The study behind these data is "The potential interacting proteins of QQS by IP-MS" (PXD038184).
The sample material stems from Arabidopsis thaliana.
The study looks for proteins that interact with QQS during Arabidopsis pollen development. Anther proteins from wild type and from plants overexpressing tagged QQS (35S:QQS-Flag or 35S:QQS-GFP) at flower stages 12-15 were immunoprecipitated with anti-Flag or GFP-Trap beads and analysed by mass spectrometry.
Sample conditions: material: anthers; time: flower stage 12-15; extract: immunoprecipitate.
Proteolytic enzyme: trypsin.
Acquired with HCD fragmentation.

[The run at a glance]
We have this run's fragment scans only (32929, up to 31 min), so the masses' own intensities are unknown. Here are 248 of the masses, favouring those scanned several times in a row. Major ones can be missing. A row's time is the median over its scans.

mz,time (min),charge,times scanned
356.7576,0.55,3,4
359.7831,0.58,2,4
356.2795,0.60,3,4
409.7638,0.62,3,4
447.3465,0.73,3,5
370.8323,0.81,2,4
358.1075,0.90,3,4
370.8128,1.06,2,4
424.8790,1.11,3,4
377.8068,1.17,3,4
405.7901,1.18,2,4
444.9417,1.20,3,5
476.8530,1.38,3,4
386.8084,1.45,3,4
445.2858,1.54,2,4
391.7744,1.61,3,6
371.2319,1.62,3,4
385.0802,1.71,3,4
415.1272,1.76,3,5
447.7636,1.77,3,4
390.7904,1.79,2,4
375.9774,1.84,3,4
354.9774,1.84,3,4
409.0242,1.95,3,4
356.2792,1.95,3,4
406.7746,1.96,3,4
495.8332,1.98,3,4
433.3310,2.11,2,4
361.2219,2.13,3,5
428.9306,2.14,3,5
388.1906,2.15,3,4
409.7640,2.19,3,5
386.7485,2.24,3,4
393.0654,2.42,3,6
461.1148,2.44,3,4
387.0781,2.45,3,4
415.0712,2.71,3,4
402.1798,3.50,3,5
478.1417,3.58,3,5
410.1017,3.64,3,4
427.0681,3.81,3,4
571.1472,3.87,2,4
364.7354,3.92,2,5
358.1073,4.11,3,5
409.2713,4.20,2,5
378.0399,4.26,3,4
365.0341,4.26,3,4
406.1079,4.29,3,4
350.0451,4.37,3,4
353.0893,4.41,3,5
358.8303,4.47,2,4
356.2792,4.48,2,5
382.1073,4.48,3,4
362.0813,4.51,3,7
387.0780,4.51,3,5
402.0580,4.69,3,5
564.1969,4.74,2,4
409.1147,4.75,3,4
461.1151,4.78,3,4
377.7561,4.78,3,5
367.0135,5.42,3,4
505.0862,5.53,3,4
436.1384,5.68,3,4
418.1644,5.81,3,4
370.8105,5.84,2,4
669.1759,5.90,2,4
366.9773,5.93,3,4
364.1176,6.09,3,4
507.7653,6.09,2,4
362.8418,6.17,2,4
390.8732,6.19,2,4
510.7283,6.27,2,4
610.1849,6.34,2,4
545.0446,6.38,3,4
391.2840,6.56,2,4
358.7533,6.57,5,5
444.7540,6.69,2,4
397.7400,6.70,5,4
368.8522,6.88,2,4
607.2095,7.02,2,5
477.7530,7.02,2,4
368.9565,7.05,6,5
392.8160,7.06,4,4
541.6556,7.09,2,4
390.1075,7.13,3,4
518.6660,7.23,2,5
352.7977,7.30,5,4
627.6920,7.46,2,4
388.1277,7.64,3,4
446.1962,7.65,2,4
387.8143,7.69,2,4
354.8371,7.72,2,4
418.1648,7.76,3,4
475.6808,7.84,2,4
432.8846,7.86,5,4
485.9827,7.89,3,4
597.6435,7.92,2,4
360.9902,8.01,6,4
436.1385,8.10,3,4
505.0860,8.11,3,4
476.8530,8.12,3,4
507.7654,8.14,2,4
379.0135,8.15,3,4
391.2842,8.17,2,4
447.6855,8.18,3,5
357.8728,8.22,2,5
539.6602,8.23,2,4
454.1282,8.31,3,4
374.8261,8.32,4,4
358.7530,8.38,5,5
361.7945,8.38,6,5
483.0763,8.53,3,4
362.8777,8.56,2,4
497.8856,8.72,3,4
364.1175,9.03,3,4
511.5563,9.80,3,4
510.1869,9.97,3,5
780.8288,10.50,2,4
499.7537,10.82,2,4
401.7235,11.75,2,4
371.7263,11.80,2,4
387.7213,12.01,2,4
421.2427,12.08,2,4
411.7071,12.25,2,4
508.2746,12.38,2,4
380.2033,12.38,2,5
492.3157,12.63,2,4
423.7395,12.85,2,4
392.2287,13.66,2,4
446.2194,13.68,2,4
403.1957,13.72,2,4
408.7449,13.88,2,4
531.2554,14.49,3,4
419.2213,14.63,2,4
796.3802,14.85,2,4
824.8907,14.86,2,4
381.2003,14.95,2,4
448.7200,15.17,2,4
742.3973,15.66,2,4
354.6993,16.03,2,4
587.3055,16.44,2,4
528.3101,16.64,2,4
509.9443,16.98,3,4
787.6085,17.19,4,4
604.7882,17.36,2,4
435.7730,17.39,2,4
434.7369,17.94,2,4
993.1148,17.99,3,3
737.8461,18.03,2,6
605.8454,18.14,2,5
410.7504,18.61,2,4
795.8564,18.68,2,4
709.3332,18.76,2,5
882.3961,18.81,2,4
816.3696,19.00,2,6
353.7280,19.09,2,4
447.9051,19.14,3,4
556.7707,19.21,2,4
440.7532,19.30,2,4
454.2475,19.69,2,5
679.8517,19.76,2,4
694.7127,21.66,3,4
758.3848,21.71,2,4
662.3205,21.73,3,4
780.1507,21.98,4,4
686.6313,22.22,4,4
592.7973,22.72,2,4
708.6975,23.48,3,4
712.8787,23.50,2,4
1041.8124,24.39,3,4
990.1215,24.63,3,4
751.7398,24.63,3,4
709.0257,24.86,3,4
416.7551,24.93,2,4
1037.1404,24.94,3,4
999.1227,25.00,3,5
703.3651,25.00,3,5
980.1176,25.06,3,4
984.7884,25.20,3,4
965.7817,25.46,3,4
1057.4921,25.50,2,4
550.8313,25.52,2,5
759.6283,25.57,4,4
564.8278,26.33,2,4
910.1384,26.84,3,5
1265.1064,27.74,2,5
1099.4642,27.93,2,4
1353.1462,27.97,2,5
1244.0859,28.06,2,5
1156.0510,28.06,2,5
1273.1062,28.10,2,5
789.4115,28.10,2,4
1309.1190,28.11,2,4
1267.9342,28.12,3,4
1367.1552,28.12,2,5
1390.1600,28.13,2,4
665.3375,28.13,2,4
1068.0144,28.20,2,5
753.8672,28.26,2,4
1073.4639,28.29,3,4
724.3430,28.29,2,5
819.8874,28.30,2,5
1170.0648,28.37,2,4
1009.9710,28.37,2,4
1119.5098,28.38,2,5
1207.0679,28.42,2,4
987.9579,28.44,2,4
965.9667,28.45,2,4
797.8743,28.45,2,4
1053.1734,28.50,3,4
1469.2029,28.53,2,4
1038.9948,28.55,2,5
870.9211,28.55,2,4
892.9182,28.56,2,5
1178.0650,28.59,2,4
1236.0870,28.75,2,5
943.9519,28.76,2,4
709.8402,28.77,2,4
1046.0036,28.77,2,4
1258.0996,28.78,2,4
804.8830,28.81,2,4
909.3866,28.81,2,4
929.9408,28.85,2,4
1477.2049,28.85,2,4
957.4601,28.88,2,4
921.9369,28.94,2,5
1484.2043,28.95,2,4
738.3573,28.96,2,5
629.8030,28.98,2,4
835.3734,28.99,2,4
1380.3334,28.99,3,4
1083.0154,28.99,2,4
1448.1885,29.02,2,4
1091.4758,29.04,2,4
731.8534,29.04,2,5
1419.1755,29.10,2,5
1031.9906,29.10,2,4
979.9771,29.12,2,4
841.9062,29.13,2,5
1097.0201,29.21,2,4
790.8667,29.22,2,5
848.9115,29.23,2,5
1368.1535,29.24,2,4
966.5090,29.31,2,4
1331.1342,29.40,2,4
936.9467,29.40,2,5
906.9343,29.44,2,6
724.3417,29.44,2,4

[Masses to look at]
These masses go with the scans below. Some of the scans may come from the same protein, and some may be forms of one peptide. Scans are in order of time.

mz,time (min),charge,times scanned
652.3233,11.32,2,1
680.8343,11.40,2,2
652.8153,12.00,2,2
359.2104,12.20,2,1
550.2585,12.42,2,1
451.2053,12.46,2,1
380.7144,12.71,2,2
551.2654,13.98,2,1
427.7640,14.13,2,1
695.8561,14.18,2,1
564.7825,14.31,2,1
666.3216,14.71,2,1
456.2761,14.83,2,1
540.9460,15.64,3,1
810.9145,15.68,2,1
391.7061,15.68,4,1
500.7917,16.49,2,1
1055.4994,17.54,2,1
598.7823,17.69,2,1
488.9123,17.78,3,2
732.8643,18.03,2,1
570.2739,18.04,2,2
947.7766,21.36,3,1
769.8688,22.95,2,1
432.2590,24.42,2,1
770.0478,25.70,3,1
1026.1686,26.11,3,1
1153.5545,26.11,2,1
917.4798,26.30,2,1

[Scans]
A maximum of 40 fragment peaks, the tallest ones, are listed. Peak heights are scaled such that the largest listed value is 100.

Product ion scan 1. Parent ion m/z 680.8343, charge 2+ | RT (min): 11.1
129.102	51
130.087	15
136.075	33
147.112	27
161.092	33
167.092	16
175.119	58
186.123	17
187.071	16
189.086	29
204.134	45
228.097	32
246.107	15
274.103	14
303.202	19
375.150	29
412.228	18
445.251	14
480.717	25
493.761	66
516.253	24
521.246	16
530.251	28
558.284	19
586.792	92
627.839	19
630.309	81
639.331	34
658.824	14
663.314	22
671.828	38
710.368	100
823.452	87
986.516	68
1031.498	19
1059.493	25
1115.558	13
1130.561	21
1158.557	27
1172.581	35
Interpreted peaks: y_1 = 175.12 | y_4 = 445.25 | y_5 = 639.33 | y_6 = 710.37 | y_7 = 823.45 | y_7^2+ = 412.23 | y_8 = 986.52 | y_8^2+ = 493.76 | y_9 = 1115.56 | y_9^2+ = 558.28 | y_10 = 1172.58 | y_10^2+ = 586.79 | y_11^2+ = 630.31 | b_2 = 189.09 | b_3 = 246.11 | b_4 = 375.15 | b_3-18 = 228.10 | a_2 = 161.09 | precursor-18^2+ = 671.83 | internal GE = 187.07 | internal SGE = 274.10 | immonium Y = 136.08
Peptide matches:
#1 TSGEYLAH(cam)NGVR (90%)
Source protein: Probable 2,3-bisphosphoglycerate-independent phosphoglycerate mutase 2 (PGM2, Q9M9K1)

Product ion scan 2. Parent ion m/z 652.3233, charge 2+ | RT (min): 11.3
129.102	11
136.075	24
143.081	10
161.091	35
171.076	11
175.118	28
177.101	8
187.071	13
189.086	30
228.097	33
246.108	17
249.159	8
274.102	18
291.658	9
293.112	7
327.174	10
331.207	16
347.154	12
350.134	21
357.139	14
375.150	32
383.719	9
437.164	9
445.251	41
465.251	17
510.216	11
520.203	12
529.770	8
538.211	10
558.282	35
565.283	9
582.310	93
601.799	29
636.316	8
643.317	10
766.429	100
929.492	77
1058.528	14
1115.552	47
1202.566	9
Compared with scan 1, the neutral mass is about 57.02 Da lighter. The peaks in common include scan 1's b_2, b_3, b_4, y_1 and y_4. Shifted by that mass, divided by the ion's charge: scan 1's y_5 to 582.31, y_7 to 766.43, y_7^2+ to 383.72, y_8 to 929.49, y_8^2+ to 465.25.
Interpreted peaks: y_1 = 175.12 | y_3 = 331.21 | y_4 = 445.25 | y_5 = 582.31 | y_6^2+ = 327.17 | y_7 = 766.43 | y_7^2+ = 383.72 | y_8 = 929.49 | y_8^2+ = 465.25 | y_9 = 1058.53 | y_9^2+ = 529.77 | y_10 = 1115.55 | y_10^2+ = 558.28 | y_11^2+ = 601.80 | b_2 = 189.09 | b_3 = 246.11 | b_4 = 375.15 | b_5 = 538.21 | y_5-17 = 565.28 | y_6-17 = 636.32 | b_2-18 = 171.08 | b_3-18 = 228.10 | b_4-18 = 357.14 | b_5-18 = 520.20 | a_2 = 161.09 | a_4 = 347.15 | a_5 = 510.22 | precursor-18^2+ = 643.32 | internal GE = 187.07 | internal SGE = 274.10 | internal EY = 293.11 | internal GEY = 350.13 | internal SGEY = 437.16 | immonium Y = 136.08
Peptide matches:
#1 TSGEYLAHNGVR (99%)
Source protein: Probable 2,3-bisphosphoglycerate-independent phosphoglycerate mutase 2 (PGM2, Q9M9K1)

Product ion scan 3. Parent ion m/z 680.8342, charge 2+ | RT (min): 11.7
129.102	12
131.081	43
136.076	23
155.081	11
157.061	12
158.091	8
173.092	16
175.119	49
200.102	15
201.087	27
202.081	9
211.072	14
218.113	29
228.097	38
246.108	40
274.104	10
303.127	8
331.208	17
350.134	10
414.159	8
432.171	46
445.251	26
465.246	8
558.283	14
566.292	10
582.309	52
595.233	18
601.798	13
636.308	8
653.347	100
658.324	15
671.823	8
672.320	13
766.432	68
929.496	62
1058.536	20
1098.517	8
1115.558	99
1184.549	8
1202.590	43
Against scan 2, the neutral mass is about 57.02 Da heavier. The peaks in common include scan 2's y_5, y_7, y_8, y_8^2+, y_9, y_10, y_10^2+ and y_11^2+. Shifted by that mass: scan 2's b_2 to 246.11, b_3 to 303.13, b_4 to 432.17, b_5 to 595.23.
Interpreted peaks: y_1 = 175.12 | y_3 = 331.21 | y_4 = 445.25 | y_5 = 582.31 | y_6 = 653.35 | y_7 = 766.43 | y_8 = 929.50 | y_8^2+ = 465.25 | y_9 = 1058.54 | y_10 = 1115.56 | y_10^2+ = 558.28 | y_11 = 1202.59 | y_11^2+ = 601.80 | b_2 = 246.11 | b_3 = 303.13 | b_4 = 432.17 | b_5 = 595.23 | y_1-17 = 158.09 | b_2-18 = 228.10 | b_4-18 = 414.16 | a_1 = 131.08 | a_2 = 218.11 | precursor-18^2+ = 671.82 | precursor-17^2+ = 672.32 | internal SGE = 274.10 | internal GEY = 350.13 | immonium Y = 136.08
Peptide matches:
#1 (cam)-TSGEYLAHNGVR (90%)
Source protein: Probable 2,3-bisphosphoglycerate-independent phosphoglycerate mutase 2 (PGM2, Q9M9K1)

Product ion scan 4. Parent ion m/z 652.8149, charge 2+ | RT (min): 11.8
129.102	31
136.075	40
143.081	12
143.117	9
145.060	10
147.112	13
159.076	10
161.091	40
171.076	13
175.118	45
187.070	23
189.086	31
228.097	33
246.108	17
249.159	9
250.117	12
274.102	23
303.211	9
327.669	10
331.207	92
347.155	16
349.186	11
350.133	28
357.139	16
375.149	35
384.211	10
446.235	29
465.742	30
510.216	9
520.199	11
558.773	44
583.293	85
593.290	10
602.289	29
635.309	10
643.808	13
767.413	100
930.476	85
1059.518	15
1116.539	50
Against scan 2, this peptide measures about 0.98 Da heavier. Shared peaks include scan 2's b_2, b_3, b_4, y_1 and y_3. Moved by the same mass, divided by the ion's charge: that scan's y_4 to 446.24, y_5 to 583.29, y_6^2+ to 327.67, y_7 to 767.41, y_7^2+ to 384.21.
Interpreted peaks: y_1 = 175.12 | y_3 = 331.21 | y_4 = 446.24 | y_5 = 583.29 | y_6^2+ = 327.67 | y_7 = 767.41 | y_7^2+ = 384.21 | y_8 = 930.48 | y_8^2+ = 465.74 | y_9 = 1059.52 | y_10 = 1116.54 | y_10^2+ = 558.77 | y_11^2+ = 602.29 | b_2 = 189.09 | b_3 = 246.11 | b_4 = 375.15 | b_2-18 = 171.08 | b_3-18 = 228.10 | b_4-18 = 357.14 | b_5-18 = 520.20 | a_2 = 161.09 | a_4 = 347.16 | precursor-18^2+ = 643.81 | internal SG = 145.06 | internal GE-28 = 159.08 | internal GE = 187.07 | internal SGE = 274.10 | internal GEY = 350.13 | immonium Y = 136.08
Peptide matches:
#1 TSGEYLAHN(deam)GVR (99%)
Source protein: Probable 2,3-bisphosphoglycerate-independent phosphoglycerate mutase 2 (PGM2, Q9M9K1)

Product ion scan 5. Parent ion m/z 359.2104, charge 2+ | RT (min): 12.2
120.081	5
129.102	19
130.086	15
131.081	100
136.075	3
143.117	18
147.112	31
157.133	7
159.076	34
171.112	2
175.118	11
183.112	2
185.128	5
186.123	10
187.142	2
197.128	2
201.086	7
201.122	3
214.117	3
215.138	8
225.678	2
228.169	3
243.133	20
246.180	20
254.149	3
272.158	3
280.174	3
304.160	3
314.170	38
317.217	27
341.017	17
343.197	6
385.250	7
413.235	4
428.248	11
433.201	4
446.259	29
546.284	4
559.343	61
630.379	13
Interpreted peaks: y_1 = 147.11 | y_2 = 246.18 | y_3 = 317.22 | y_4 = 446.26 | y_5 = 559.34 | y_5^2+ = 280.17 | y_6 = 630.38 | b_2 = 159.08 | b_3 = 272.16 | y_1-18 = 129.10 | y_1-17 = 130.09 | y_2-18 = 228.17 | y_4-18 = 428.25 | b_3-18 = 254.15 | a_2 = 131.08 | internal AV-28 = 143.12 | internal AL-28 = 157.13 | internal AV = 171.11 | internal AL = 185.13 | internal EA = 201.09 | internal LE-28 = 215.14 | internal LE = 243.13 | internal ALE = 314.17 | internal LEAV = 413.24
Peptide matches:
#1 SALEAVK (98%)
Source protein: Probable 2,3-bisphosphoglycerate-independent phosphoglycerate mutase 2 (PGM2, Q9M9K1)

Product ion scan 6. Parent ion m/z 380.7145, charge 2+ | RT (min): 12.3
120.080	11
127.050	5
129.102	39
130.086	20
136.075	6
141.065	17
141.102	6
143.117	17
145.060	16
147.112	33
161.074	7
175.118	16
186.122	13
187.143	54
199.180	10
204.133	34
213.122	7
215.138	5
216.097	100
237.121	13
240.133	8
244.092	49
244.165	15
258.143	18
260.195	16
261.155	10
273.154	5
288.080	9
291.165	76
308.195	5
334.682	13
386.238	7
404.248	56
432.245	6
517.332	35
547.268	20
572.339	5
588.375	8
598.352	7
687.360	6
Interpreted peaks: y_1 = 147.11 | y_2 = 204.13 | y_3 = 291.17 | y_4 = 404.25 | y_5 = 517.33 | b_2 = 244.09 | y_1-18 = 129.10 | y_1-17 = 130.09 | y_2-18 = 186.12 | y_3-18 = 273.15 | y_4-18 = 386.24 | a_1 = 145.06 | a_2 = 216.10 | internal LSG-18 = 240.13 | internal LSG = 258.14
Peptide matches:
#1 (cam)-DAILSGK (65%)
#2 D(cam)AILSGK (10%)
The fragments leave the site open.
Source protein: Probable 2,3-bisphosphoglycerate-independent phosphoglycerate mutase 2 (PGM2, Q9M9K1) (or a close relative), if the peptide is right

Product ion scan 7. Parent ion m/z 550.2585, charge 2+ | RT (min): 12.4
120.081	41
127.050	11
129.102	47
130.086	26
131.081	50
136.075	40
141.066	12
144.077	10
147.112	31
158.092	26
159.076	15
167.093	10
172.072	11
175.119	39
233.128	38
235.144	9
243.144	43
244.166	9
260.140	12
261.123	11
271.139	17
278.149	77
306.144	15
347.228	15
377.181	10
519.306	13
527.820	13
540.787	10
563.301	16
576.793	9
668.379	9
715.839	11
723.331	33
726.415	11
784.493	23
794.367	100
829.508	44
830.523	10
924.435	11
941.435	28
Interpreted peaks: y_1 = 147.11 | y_3 = 347.23 | y_5 = 563.30 | y_6 = 723.33 | y_7 = 794.37 | y_8 = 941.44 | b_1 = 159.08 | b_2 = 306.14 | b_3 = 377.18 | y_1-18 = 129.10 | y_1-17 = 130.09 | a_1 = 131.08 | a_2 = 278.15 | immonium F = 120.08
Peptide matches:
#1 (cam)-TFAC(cam)SETVK (80%)
Source protein: Probable 2,3-bisphosphoglycerate-independent phosphoglycerate mutase 2 (PGM2, Q9M9K1) (or a close relative), if the peptide is right

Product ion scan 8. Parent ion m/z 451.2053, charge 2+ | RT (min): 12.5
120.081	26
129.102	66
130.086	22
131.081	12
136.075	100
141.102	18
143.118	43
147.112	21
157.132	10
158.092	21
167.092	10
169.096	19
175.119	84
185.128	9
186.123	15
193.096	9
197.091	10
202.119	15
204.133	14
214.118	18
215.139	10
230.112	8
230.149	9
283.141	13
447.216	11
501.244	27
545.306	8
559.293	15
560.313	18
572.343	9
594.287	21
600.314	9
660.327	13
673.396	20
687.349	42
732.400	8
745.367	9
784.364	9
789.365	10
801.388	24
Interpreted peaks: y_1 = 147.11 | y_3 = 447.22 | y_4 = 594.29 | y_1-18 = 129.10 | y_1-17 = 130.09 | immonium F = 120.08 | immonium Y = 136.08
Peptide matches:
#1 SGYFNE(cam)K (60%)
Source protein: Probable 2,3-bisphosphoglycerate-independent phosphoglycerate mutase 2 (PGM2, Q9M9K1) (or a close relative), if the peptide is right

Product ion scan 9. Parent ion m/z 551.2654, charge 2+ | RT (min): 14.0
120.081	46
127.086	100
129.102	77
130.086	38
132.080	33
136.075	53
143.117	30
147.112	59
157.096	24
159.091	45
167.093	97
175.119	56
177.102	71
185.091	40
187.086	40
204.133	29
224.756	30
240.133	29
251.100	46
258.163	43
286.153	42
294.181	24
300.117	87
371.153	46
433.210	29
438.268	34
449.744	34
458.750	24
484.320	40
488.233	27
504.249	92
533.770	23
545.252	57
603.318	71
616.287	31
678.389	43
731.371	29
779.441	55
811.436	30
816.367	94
Interpreted peaks: y_1 = 175.12 | y_5 = 433.21 | y_6 = 504.25 | y_7 = 603.32 | y_8 = 731.37 | b_2 = 185.09 | b_3 = 300.12 | b_4 = 371.15 | a_2 = 157.10
Peptide matches:
#1 (fo)-GVDAQVASGGGR (85%)
Source protein: Probable 2,3-bisphosphoglycerate-independent phosphoglycerate mutase 2 (PGM2, Q9M9K1)

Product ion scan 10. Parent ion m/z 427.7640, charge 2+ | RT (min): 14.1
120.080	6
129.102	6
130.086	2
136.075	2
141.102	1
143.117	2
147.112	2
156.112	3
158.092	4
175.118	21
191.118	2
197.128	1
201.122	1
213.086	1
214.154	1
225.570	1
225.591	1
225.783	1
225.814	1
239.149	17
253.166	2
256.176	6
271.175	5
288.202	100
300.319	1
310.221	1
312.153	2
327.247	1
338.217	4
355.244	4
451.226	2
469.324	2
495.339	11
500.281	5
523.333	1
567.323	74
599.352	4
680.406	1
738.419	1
Interpreted peaks: y_1 = 175.12 | y_2 = 288.20 | y_4 = 500.28 | y_5 = 599.35 | b_2 = 256.18 | b_3 = 355.24 | b_5 = 567.32 | b_6 = 680.41 | y_1-17 = 158.09 | y_2-17 = 271.18 | y_6-17 = 738.42 | b_2-17 = 239.15 | b_3-17 = 338.22 | a_3 = 327.25 | internal VP = 197.13 | internal PD = 213.09 | internal VPD = 312.15
Peptide matches:
#1 VRVPDIR (75%)
Source protein: Probable 2,3-bisphosphoglycerate-independent phosphoglycerate mutase 2 (PGM2, Q9M9K1), if the peptide is right

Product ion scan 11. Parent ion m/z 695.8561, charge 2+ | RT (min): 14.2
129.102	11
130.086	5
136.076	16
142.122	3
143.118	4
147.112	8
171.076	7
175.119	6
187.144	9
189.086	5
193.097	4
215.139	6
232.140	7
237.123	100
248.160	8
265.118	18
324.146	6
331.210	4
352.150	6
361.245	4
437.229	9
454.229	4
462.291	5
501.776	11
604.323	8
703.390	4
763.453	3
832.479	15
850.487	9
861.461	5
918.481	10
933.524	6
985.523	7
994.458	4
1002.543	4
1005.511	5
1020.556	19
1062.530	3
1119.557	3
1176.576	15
Interpreted peaks: y_1 = 175.12 | y_2 = 232.14 | y_3 = 331.21 | y_5 = 604.32 | y_6 = 703.39 | y_8 = 861.46 | y_9 = 918.48 | y_10 = 1005.51 | y_11 = 1062.53 | y_12 = 1119.56 | y_13 = 1176.58 | b_2 = 215.14 | a_2 = 187.14
Peptide matches:
#1 ITGGGSGGTVC(pam)VVGR (75%)
Source protein: L-arabinokinase (ARA1, O23461), if the peptide is right

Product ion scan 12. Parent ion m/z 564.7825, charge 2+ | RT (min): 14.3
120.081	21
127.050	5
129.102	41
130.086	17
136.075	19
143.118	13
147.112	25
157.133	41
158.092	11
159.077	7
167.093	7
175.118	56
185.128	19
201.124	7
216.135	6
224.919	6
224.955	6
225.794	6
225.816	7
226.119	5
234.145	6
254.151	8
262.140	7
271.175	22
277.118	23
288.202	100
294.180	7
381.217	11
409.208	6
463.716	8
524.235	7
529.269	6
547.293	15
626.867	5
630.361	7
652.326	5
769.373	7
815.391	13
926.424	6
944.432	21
Interpreted peaks: y_1 = 147.11 | y_2 = 262.14 | y_3 = 409.21 | y_4 = 524.24 | y_5 = 652.33 | y_6 = 815.39 | y_7 = 944.43 | y_8^2+ = 529.27 | b_2 = 185.13 | y_1-18 = 129.10 | y_1-17 = 130.09 | y_7-18 = 926.42 | y_7-18^2+ = 463.72 | a_2 = 157.13 | immonium F = 120.08 | immonium Y = 136.08
Peptide matches:
#1 ALEYKDFDK (99%)
Source protein: Probable 2,3-bisphosphoglycerate-independent phosphoglycerate mutase 2 (PGM2, Q9M9K1)

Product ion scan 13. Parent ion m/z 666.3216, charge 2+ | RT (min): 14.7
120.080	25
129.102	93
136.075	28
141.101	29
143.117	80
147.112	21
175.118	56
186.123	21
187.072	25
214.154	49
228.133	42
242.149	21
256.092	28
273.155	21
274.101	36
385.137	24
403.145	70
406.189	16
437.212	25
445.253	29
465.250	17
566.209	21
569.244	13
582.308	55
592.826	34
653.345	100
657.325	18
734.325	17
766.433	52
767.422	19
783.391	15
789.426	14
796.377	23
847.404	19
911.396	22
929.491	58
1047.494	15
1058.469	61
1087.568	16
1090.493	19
Against scan 2, this peptide measures about 28.00 Da heavier. Shared peaks include that scan's y_1, y_4, y_5, y_7, y_8 and y_8^2+. Shifted by that mass: scan 2's b_3 to 274.10, b_4 to 403.15, b_5 to 566.21.
Interpreted peaks: y_1 = 175.12 | y_4 = 445.25 | y_5 = 582.31 | y_6 = 653.35 | y_7 = 766.43 | y_8 = 929.49 | y_8^2+ = 465.25 | b_3 = 274.10 | b_4 = 403.15 | b_5 = 566.21 | b_3-18 = 256.09 | b_4-18 = 385.14 | internal GE = 187.07 | immonium Y = 136.08
Peptide matches:
#1 (fo)-TSGEYLAHNGVR (85%)
Source protein: Probable 2,3-bisphosphoglycerate-independent phosphoglycerate mutase 2 (PGM2, Q9M9K1)

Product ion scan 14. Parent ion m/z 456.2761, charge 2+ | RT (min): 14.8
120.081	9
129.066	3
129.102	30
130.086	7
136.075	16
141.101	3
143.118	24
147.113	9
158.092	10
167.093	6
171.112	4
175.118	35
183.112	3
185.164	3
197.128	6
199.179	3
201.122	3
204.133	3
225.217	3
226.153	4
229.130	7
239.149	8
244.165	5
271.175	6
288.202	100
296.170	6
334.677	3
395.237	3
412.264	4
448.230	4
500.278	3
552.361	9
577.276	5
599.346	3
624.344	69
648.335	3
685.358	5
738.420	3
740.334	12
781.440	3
Interpreted peaks: y_1 = 175.12 | y_2 = 288.20 | y_4 = 500.28 | y_5 = 599.35 | b_3 = 412.26 | b_5 = 624.34 | y_1-17 = 158.09 | y_2-17 = 271.18 | y_6-17 = 738.42 | b_2-17 = 296.17 | b_3-17 = 395.24 | a_1 = 129.10 | internal VP = 197.13
Peptide matches:
#1 (cam)-VRVPDIR (70%)
Source protein: Probable 2,3-bisphosphoglycerate-independent phosphoglycerate mutase 2 (PGM2, Q9M9K1), if the peptide is right

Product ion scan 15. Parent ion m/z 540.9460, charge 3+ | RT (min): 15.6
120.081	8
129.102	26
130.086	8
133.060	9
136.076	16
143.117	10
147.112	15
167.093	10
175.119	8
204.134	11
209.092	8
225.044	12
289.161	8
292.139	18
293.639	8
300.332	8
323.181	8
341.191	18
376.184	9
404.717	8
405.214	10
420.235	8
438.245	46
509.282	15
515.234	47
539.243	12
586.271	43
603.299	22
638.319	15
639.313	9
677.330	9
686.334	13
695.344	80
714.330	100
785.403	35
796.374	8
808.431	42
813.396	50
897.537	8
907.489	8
Interpreted peaks: y_1 = 147.11 | y_2 = 341.19 | y_3 = 438.25 | y_4 = 509.28 | y_5 = 638.32 | y_6 = 695.34 | y_7 = 808.43 | y_7^2+ = 404.72 | y_8 = 907.49 | b_4 = 515.23 | b_5 = 586.27 | b_5^2+ = 293.64 | b_6 = 714.33 | b_7 = 813.40 | y_1-18 = 129.10 | y_1-17 = 130.09 | y_2-18 = 323.18 | y_3-18 = 420.24 | y_6-18 = 677.33 | b_7-17 = 796.37 | a_6 = 686.33 | a_7 = 785.40 | internal PH(cam) = 292.14
Peptide matches:
#1 RGWDAQVLGEAPH(cam)K (75%)
Source protein: Probable 2,3-bisphosphoglycerate-independent phosphoglycerate mutase 2 (PGM2, Q9M9K1) (or a close relative), if the peptide is right

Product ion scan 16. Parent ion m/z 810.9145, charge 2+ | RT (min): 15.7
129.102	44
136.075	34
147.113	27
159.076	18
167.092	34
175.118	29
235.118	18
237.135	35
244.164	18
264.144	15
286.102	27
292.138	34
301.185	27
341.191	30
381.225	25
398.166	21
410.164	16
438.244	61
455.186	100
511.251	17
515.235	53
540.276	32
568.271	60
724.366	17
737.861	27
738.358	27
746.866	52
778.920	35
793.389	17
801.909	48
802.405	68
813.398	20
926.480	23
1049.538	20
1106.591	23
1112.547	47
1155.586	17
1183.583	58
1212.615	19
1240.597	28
Interpreted peaks: y_1 = 147.11 | y_2 = 341.19 | y_3 = 438.24 | y_10 = 1106.59 | b_4 = 515.24 | b_7 = 813.40 | b_8 = 926.48 | b_10 = 1112.55 | b_11 = 1183.58 | b_13^2+ = 737.86 | y_1-18 = 129.10 | a_11 = 1155.59 | precursor-18^2+ = 801.91 | precursor-17^2+ = 802.41 | internal PH(cam)-28 = 264.14 | internal PH(cam) = 292.14 | b_13^2+ M+1 = 738.36
Peptide matches:
#1 RGWDAQVLGEAPH(cam)K (90%)
Source protein: Probable 2,3-bisphosphoglycerate-independent phosphoglycerate mutase 2 (PGM2, Q9M9K1) (or a close relative)

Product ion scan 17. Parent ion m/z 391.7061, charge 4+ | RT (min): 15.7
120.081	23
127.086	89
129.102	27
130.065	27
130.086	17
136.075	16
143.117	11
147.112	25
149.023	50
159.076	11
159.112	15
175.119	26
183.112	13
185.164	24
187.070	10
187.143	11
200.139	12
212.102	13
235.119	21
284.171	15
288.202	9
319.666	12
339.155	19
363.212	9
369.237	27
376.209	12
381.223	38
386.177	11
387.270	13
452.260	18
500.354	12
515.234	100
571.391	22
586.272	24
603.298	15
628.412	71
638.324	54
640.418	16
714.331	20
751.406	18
Against scan 16, this peptide measures about 57.02 Da lighter. Recurring here: scan 16's b_4 and y_1. Shifted by that mass: that scan's y_2 to 284.17, y_3 to 381.22.
Interpreted peaks: y_1 = 147.11 | y_2 = 284.17 | y_3 = 381.22 | y_4 = 452.26 | y_6 = 638.32 | y_6^2+ = 319.67 | y_7 = 751.41 | y_7^2+ = 376.21 | b_4 = 515.23 | b_5 = 586.27 | b_6 = 714.33 | y_1-18 = 129.10 | y_1-17 = 130.09 | y_3-18 = 363.21
Peptide matches:
#1 RGWDAQVLGEAPHK (99%)
Source protein: Probable 2,3-bisphosphoglycerate-independent phosphoglycerate mutase 2 (PGM2, Q9M9K1) (or a close relative)

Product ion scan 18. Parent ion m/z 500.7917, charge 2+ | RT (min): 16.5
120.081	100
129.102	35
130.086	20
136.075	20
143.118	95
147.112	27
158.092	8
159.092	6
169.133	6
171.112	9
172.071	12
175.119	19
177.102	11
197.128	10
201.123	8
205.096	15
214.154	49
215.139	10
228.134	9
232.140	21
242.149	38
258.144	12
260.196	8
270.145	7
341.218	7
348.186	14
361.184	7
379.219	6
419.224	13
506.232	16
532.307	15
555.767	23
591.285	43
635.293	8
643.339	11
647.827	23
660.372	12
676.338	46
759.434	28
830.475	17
Interpreted peaks: y_1 = 147.11 | y_4 = 348.19 | y_5 = 419.22 | y_6 = 532.31 | y_7 = 660.37 | y_8 = 759.43 | y_9 = 830.48 | b_1 = 171.11 | b_2 = 242.15 | b_3 = 341.22 | y_1-18 = 129.10 | y_1-17 = 130.09 | y_6-17^2+ = 258.14 | y_7-17 = 643.34 | a_1 = 143.12 | a_2 = 214.15 | internal VQ = 228.13
Peptide matches:
#1 (cam)-LAVQLASGGK (85%)
Source protein: D-3-phosphoglycerate dehydrogenase 2, chloroplastic (PGDH2, O04130)

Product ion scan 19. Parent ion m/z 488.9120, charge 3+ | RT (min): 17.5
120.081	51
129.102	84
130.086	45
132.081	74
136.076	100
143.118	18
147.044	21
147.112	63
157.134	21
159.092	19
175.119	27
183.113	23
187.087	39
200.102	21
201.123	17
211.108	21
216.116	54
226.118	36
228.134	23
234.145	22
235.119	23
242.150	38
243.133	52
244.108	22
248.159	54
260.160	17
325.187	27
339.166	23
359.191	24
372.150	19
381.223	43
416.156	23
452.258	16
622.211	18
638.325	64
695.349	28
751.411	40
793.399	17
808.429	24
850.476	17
Against scan 17, the neutral mass is about 99.08 Da lighter. The peaks in common include scan 17's y_1, y_3, y_4, y_6 and y_7. Moved by the same mass: that scan's b_4 to 416.16 (b_3 here).
Interpreted peaks: y_1 = 147.11 | y_3 = 381.22 | y_4 = 452.26 | y_6 = 638.33 | y_7 = 751.41 | y_8 = 850.48 | b_2 = 244.11 | b_3 = 416.16 | y_1-18 = 129.10 | y_1-17 = 130.09 | y_12-18^2+ = 695.35 | a_2 = 216.12 | internal D(cam)AQ = 372.15 | immonium W = 159.09
Peptide matches:
#1 GWD(cam)AQVLGEAPHK (60%)
#2 (cam)-GWDAQVLGEAPHK (30%)
The fragments leave the site open.
Source protein: Probable 2,3-bisphosphoglycerate-independent phosphoglycerate mutase 2 (PGM2, Q9M9K1) (or a close relative)

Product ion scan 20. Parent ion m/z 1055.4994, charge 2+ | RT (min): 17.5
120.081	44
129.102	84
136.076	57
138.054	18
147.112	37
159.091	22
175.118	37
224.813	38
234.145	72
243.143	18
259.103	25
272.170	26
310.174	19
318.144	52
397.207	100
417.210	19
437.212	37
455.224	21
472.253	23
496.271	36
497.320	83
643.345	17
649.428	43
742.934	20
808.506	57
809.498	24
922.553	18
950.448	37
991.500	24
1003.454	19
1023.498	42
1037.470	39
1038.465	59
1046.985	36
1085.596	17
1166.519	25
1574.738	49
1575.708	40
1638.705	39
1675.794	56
Interpreted peaks: y_1 = 175.12 | y_2 = 272.17 | y_4 = 497.32 | y_7 = 808.51 | y_8 = 922.55 | y_9 = 1085.60 | y_15 = 1675.79 | b_3-18 = 318.14 | b_4-18 = 417.21 | precursor-17^2+ = 1046.99 | immonium F = 120.08 | immonium Y = 136.08
Peptide matches:
#1 FSTVGSDSDEYNPTLPKPR (90%)
Source protein: D-3-phosphoglycerate dehydrogenase 2, chloroplastic (PGDH2, O04130)

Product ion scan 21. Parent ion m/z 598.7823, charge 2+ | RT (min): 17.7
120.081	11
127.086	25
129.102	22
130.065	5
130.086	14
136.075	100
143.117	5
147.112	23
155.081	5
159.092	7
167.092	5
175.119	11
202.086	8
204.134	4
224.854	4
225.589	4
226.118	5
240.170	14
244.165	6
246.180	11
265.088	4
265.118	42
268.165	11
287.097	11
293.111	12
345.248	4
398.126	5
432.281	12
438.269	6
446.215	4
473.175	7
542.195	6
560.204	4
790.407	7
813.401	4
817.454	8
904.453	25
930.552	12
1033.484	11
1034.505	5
Interpreted peaks: y_1 = 147.11 | y_2 = 246.18 | y_3 = 345.25 | y_4 = 432.28 | y_6 = 790.41 | y_7 = 904.45 | y_8 = 1033.48 | b_2 = 293.11 | y_1-18 = 129.10 | y_1-17 = 130.09 | a_2 = 265.12 | internal ND(cam) = 287.10 | internal ND(cam)W = 473.18 | immonium Y = 136.08 | immonium W = 159.09
Peptide matches:
#1 YEND(cam)WSVVK (75%)
Source protein: Probable 2,3-bisphosphoglycerate-independent phosphoglycerate mutase 2 (PGM2, Q9M9K1), if the peptide is right

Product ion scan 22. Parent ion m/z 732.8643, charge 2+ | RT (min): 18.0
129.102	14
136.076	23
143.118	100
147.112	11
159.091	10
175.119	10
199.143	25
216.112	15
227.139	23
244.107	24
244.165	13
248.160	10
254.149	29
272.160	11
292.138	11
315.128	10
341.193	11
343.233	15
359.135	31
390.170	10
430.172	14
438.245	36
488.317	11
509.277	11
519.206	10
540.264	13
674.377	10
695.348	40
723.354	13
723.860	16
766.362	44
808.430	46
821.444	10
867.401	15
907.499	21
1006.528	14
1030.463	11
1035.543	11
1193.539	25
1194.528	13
Compared with scan 16, the neutral mass is about 156.10 Da lighter. The peaks in common include that scan's y_1, y_2 and y_3. Shifted by that mass: scan 16's b_4 to 359.14 (b_3 here).
Interpreted peaks: y_1 = 147.11 | y_2 = 341.19 | y_3 = 438.25 | y_4 = 509.28 | y_6 = 695.35 | y_7 = 808.43 | y_8 = 907.50 | b_2 = 244.11 | b_3 = 359.14 | b_4 = 430.17 | y_1-18 = 129.10 | a_2 = 216.11 | precursor-18^2+ = 723.86 | internal DAQ = 315.13 | immonium W = 159.09
Peptide matches:
#1 GWDAQVLGEAPH(cam)K (90%)
Source protein: Probable 2,3-bisphosphoglycerate-independent phosphoglycerate mutase 2 (PGM2, Q9M9K1) (or a close relative)

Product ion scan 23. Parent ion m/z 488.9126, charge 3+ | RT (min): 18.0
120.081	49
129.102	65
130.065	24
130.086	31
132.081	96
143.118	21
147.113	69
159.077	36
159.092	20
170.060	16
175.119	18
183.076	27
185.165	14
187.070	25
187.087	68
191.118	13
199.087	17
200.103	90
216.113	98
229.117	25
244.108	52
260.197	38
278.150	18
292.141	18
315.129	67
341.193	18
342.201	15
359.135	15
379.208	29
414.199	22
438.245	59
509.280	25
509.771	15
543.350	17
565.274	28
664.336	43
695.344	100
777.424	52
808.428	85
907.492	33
The same neutral mass as scan 22, at another charge and at about the same time. Shared peaks include that scan's b_3, y_1, y_2, y_3, y_4, y_6, y_7 and y_8.
Interpreted peaks: y_1 = 147.11 | y_2 = 341.19 | y_3 = 438.25 | y_4 = 509.28 | y_6 = 695.34 | y_7 = 808.43 | y_8 = 907.49 | b_2 = 244.11 | b_3 = 359.14 | y_1-18 = 129.10 | y_1-17 = 130.09 | y_9-17^2+ = 509.77 | a_2 = 216.11 | internal DAQ = 315.13 | internal DAQV = 414.20 | immonium W = 159.09
Peptide matches:
#1 GWDAQVLGEAPH(cam)K (75%)
Source protein: Probable 2,3-bisphosphoglycerate-independent phosphoglycerate mutase 2 (PGM2, Q9M9K1) (or a close relative), if the peptide is right

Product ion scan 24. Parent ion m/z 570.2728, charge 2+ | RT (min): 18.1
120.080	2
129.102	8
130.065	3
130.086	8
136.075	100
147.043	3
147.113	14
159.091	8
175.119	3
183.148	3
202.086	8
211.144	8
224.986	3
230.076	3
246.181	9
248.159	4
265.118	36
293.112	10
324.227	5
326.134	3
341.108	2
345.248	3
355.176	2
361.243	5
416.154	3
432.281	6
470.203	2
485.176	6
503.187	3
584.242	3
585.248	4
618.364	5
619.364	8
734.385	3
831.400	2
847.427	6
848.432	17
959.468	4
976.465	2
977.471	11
Interpreted peaks: y_1 = 147.11 | y_2 = 246.18 | y_3 = 345.25 | y_4 = 432.28 | y_5 = 618.36 | y_7 = 847.43 | y_8 = 976.47 | b_2 = 293.11 | y_1-18 = 129.10 | y_1-17 = 130.09 | a_2 = 265.12 | internal ND = 230.08 | internal NDW = 416.15 | internal NDWS = 503.19 | immonium Y = 136.08 | immonium W = 159.09
Peptide matches:
#1 YENDWSVVK (99%)
Source protein: Probable 2,3-bisphosphoglycerate-independent phosphoglycerate mutase 2 (PGM2, Q9M9K1)

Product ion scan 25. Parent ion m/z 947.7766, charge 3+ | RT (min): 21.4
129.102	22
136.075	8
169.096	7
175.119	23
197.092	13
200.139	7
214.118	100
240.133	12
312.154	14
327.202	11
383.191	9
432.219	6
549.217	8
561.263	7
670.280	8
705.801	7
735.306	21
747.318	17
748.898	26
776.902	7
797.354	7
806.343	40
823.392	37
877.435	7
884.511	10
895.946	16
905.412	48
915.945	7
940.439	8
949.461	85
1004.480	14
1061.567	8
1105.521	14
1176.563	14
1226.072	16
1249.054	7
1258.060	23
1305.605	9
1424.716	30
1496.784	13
Interpreted peaks: y_1 = 175.12 | y_4 = 432.22 | y_5 = 561.26 | y_6 = 735.31 | y_7 = 806.34 | y_8 = 905.41 | y_9 = 1004.48 | y_10 = 1105.52 | y_11 = 1176.56 | y_12 = 1305.61 | y_24^2+ = 1258.06 | b_2 = 214.12 | b_3 = 327.20 | y_24-18^2+ = 1249.05 | b_2-17 = 197.09
Peptide matches:
#1 VNLPNGDM(ox)VGHTGDIEATVVAC(pam)EAADR (40%)
Source protein: Probable 2,3-bisphosphoglycerate-independent phosphoglycerate mutase 2 (PGM2, Q9M9K1), if the peptide is right

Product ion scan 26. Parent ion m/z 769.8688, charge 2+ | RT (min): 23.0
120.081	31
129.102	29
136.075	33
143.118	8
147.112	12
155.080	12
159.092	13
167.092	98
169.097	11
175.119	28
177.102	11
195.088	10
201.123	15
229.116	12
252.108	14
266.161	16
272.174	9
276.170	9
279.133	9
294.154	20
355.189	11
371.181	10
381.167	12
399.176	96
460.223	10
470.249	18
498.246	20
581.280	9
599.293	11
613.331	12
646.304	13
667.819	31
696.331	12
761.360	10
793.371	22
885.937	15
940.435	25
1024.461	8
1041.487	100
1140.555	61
Interpreted peaks: y_1 = 175.12 | y_4 = 460.22 | y_5 = 646.30 | y_6 = 793.37 | y_7 = 940.44 | y_8 = 1041.49 | y_9 = 1140.56 | y_10^2+ = 667.82 | y_11^2+ = 696.33 | b_3 = 399.18 | b_4 = 498.25 | b_5 = 599.29 | y_8-17 = 1024.46 | b_3-18 = 381.17 | b_5-18 = 581.28 | a_2 = 177.10 | a_3 = 371.18 | a_4 = 470.25 | precursor-17^2+ = 761.36 | internal VT = 201.12 | internal GH(cam) = 252.11 | internal H(cam)V-28 = 266.16 | internal H(cam)V = 294.15 | immonium F = 120.08 | immonium W = 159.09
Peptide matches:
#1 FGH(cam)VTFFWNGNR (65%)
#2 (cam)-FGHVTFFWNGNR (10%)
The fragments leave the site open.
Source protein: Probable 2,3-bisphosphoglycerate-independent phosphoglycerate mutase 2 (PGM2, Q9M9K1) (or a close relative), if the peptide is right

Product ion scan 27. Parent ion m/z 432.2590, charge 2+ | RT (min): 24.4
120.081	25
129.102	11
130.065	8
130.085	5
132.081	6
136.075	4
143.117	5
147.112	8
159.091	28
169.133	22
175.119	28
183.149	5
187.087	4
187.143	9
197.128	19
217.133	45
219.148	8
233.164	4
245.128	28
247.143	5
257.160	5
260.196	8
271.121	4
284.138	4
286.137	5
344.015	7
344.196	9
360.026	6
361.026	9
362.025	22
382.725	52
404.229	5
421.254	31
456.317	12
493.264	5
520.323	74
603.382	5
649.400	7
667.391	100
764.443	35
Interpreted peaks: y_1 = 175.12 | y_3 = 421.25 | y_4 = 520.32 | y_5 = 667.39 | y_6 = 764.44 | y_6^2+ = 382.73 | b_2 = 197.13 | b_3 = 344.20 | y_2-17 = 257.16 | y_3-17 = 404.23 | a_2 = 169.13 | internal PF-28 = 217.13 | internal FV-28 = 219.15 | internal PF = 245.13 | internal FV = 247.14 | immonium F = 120.08
Peptide matches:
#1 VPFVFVR (99%)
Source protein: L-arabinokinase (ARA1, O23461)

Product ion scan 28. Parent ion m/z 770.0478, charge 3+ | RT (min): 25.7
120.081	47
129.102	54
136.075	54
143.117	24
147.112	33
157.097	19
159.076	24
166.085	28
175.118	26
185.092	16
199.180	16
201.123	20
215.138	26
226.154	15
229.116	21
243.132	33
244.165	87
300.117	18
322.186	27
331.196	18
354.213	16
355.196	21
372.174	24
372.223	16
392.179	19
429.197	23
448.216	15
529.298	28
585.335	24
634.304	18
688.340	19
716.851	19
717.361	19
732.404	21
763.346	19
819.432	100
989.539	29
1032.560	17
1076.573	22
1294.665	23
Interpreted peaks: none
Peptide matches: no peptide assigned

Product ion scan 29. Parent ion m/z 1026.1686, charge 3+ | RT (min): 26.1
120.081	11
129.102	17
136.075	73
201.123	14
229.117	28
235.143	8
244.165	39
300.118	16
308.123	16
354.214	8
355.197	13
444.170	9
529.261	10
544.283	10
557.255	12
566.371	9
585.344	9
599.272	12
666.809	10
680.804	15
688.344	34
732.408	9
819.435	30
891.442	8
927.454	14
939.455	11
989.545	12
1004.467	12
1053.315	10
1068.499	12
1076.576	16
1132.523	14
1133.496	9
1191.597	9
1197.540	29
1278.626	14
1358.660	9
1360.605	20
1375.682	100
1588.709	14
Interpreted peaks: y_2 = 244.17 | y_6 = 732.41 | y_7 = 819.44 | y_9 = 989.55 | y_10 = 1076.58 | y_11 = 1191.60 | y_12 = 1278.63 | y_13 = 1375.68 | y_13^2+ = 688.34 | b_3 = 308.12 | b_8 = 939.46 | b_9 = 1068.50 | b_10 = 1197.54 | b_10^2+ = 599.27 | b_11 = 1360.61 | b_11^2+ = 680.80 | b_13 = 1588.71 | y_1-18 = 129.10 | y_3-18 = 354.21 | y_3-17 = 355.20 | y_13-17 = 1358.66 | internal IS = 201.12 | internal VE = 229.12 | internal PSD = 300.12 | internal PSDSG = 444.17 | internal PSDSGI = 557.26 | immonium F = 120.08 | immonium Y = 136.08
Peptide matches:
#1 SGYFNEKLEEYVEIPSDSGISFNVQPK (99%)
Source protein: Probable 2,3-bisphosphoglycerate-independent phosphoglycerate mutase 2 (PGM2, Q9M9K1) (or a close relative)

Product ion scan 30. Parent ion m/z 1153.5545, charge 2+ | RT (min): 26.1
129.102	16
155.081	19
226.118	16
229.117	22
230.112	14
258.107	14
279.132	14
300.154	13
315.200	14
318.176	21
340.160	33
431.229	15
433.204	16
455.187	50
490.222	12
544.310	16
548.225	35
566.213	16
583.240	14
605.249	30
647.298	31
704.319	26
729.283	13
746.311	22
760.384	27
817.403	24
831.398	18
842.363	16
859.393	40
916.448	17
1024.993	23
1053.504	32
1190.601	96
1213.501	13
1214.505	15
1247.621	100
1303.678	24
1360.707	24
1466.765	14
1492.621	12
Interpreted peaks: none
Peptide matches: unassigned

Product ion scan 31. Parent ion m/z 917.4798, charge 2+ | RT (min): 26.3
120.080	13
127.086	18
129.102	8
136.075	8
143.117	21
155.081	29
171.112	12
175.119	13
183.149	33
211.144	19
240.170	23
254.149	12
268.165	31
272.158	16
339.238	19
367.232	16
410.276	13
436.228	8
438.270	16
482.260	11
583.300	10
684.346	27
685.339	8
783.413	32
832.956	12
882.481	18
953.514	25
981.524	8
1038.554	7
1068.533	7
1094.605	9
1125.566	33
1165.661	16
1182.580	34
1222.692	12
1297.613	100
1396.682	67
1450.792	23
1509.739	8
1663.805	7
Interpreted peaks: y_1 = 175.12 | y_3 = 436.23 | y_4 = 583.30 | y_5 = 684.35 | y_6 = 783.41 | y_7 = 882.48 | y_8 = 953.51 | y_10 = 1125.57 | y_11 = 1297.61 | y_12 = 1396.68 | b_2 = 171.11 | b_5 = 438.27 | a_2 = 143.12 | a_5 = 410.28 | internal GP-28 = 127.09 | internal GP = 155.08 | internal PI-28 = 183.15 | internal PI = 211.14 | internal VGP = 254.15 | internal GPI = 268.17 | internal VGPI = 367.23 | internal PIVD(cam) = 482.26 | immonium F = 120.08
Peptide matches:
#1 AVGPIVD(cam)GDAVVTFNFR (40%)
#2 AVGPIVDGD(cam)AVVTFNFR (30%)
The fragments leave the site open.
Source protein: Probable 2,3-bisphosphoglycerate-independent phosphoglycerate mutase 2 (PGM2, Q9M9K1) (or a close relative), if the peptide is right

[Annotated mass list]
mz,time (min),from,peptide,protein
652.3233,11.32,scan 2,TSGEYLAHNGVR,PGM2
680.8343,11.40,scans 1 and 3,TSGEYLAH(cam)NGVR,PGM2
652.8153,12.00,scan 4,TSGEYLAHN(deam)GVR,PGM2
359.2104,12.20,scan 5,SALEAVK,PGM2
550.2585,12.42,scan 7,(cam)-TFAC(cam)SETVK (uncertain),"PGM2 (or a close relative), if the peptide is right"
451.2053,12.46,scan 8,SGYFNE(cam)K (uncertain),"PGM2 (or a close relative), if the peptide is right"
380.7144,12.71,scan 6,(cam)-DAILSGK (uncertain),"PGM2 (or a close relative), if the peptide is right"
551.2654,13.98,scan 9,(fo)-GVDAQVASGGGR,PGM2
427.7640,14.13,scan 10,VRVPDIR (uncertain),"PGM2, if the peptide is right"
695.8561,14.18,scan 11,ITGGGSGGTVC(pam)VVGR (uncertain),"ARA1, if the peptide is right"
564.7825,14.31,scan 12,ALEYKDFDK,PGM2
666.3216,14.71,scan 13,(fo)-TSGEYLAHNGVR,PGM2
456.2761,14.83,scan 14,(cam)-VRVPDIR (uncertain),"PGM2, if the peptide is right"
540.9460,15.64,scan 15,RGWDAQVLGEAPH(cam)K (uncertain),"PGM2 (or a close relative), if the peptide is right"
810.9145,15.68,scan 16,RGWDAQVLGEAPH(cam)K,PGM2 (or a close relative)
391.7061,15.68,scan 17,RGWDAQVLGEAPHK,PGM2 (or a close relative)
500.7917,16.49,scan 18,(cam)-LAVQLASGGK,PGDH2
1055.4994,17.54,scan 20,FSTVGSDSDEYNPTLPKPR,PGDH2
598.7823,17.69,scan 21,YEND(cam)WSVVK (uncertain),"PGM2, if the peptide is right"
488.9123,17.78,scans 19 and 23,GWDAQVLGEAPH(cam)K (uncertain),"PGM2 (or a close relative), if the peptide is right"
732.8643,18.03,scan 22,GWDAQVLGEAPH(cam)K,PGM2 (or a close relative)
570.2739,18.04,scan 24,YENDWSVVK,PGM2
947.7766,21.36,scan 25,VNLPNGDM(ox)VGHTGDIEATVVAC(pam)EAADR (only a guess),"PGM2, if the peptide is right"
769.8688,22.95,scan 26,FGH(cam)VTFFWNGNR (uncertain),"PGM2 (or a close relative), if the peptide is right"
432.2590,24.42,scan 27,VPFVFVR,ARA1
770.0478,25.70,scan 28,not assigned,-
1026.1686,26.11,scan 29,SGYFNEKLEEYVEIPSDSGISFNVQPK,PGM2 (or a close relative)
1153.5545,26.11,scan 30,not assigned,-
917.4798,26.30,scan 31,AVGPIVD(cam)GDAVVTFNFR (only a guess),"PGM2 (or a close relative), if the peptide is right"

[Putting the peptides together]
- Scans 1, 2, 3, 4, 5, 9, 12, 13, 16, 17, 19, 22, 24 and 29: 8 peptides of Probable 2,3-bisphosphoglycerate-independent phosphoglycerate mutase 2 (PGM2, Q9M9K1). These scans cover residues 196-207, 215-237, 240-246, 297-305, 342-353 and 375-401 of its 560 residues. 3 of the peptides could also come from a close relative. Scans 6, 7, 8, 10, 14, 15, 21, 23, 25, 26 and 31 may belong here too.
- Scans 18 and 20: 2 peptides of D-3-phosphoglycerate dehydrogenase 2, chloroplastic (PGDH2, O04130). These scans cover residues 66-84 and 419-428 of its 624 residues.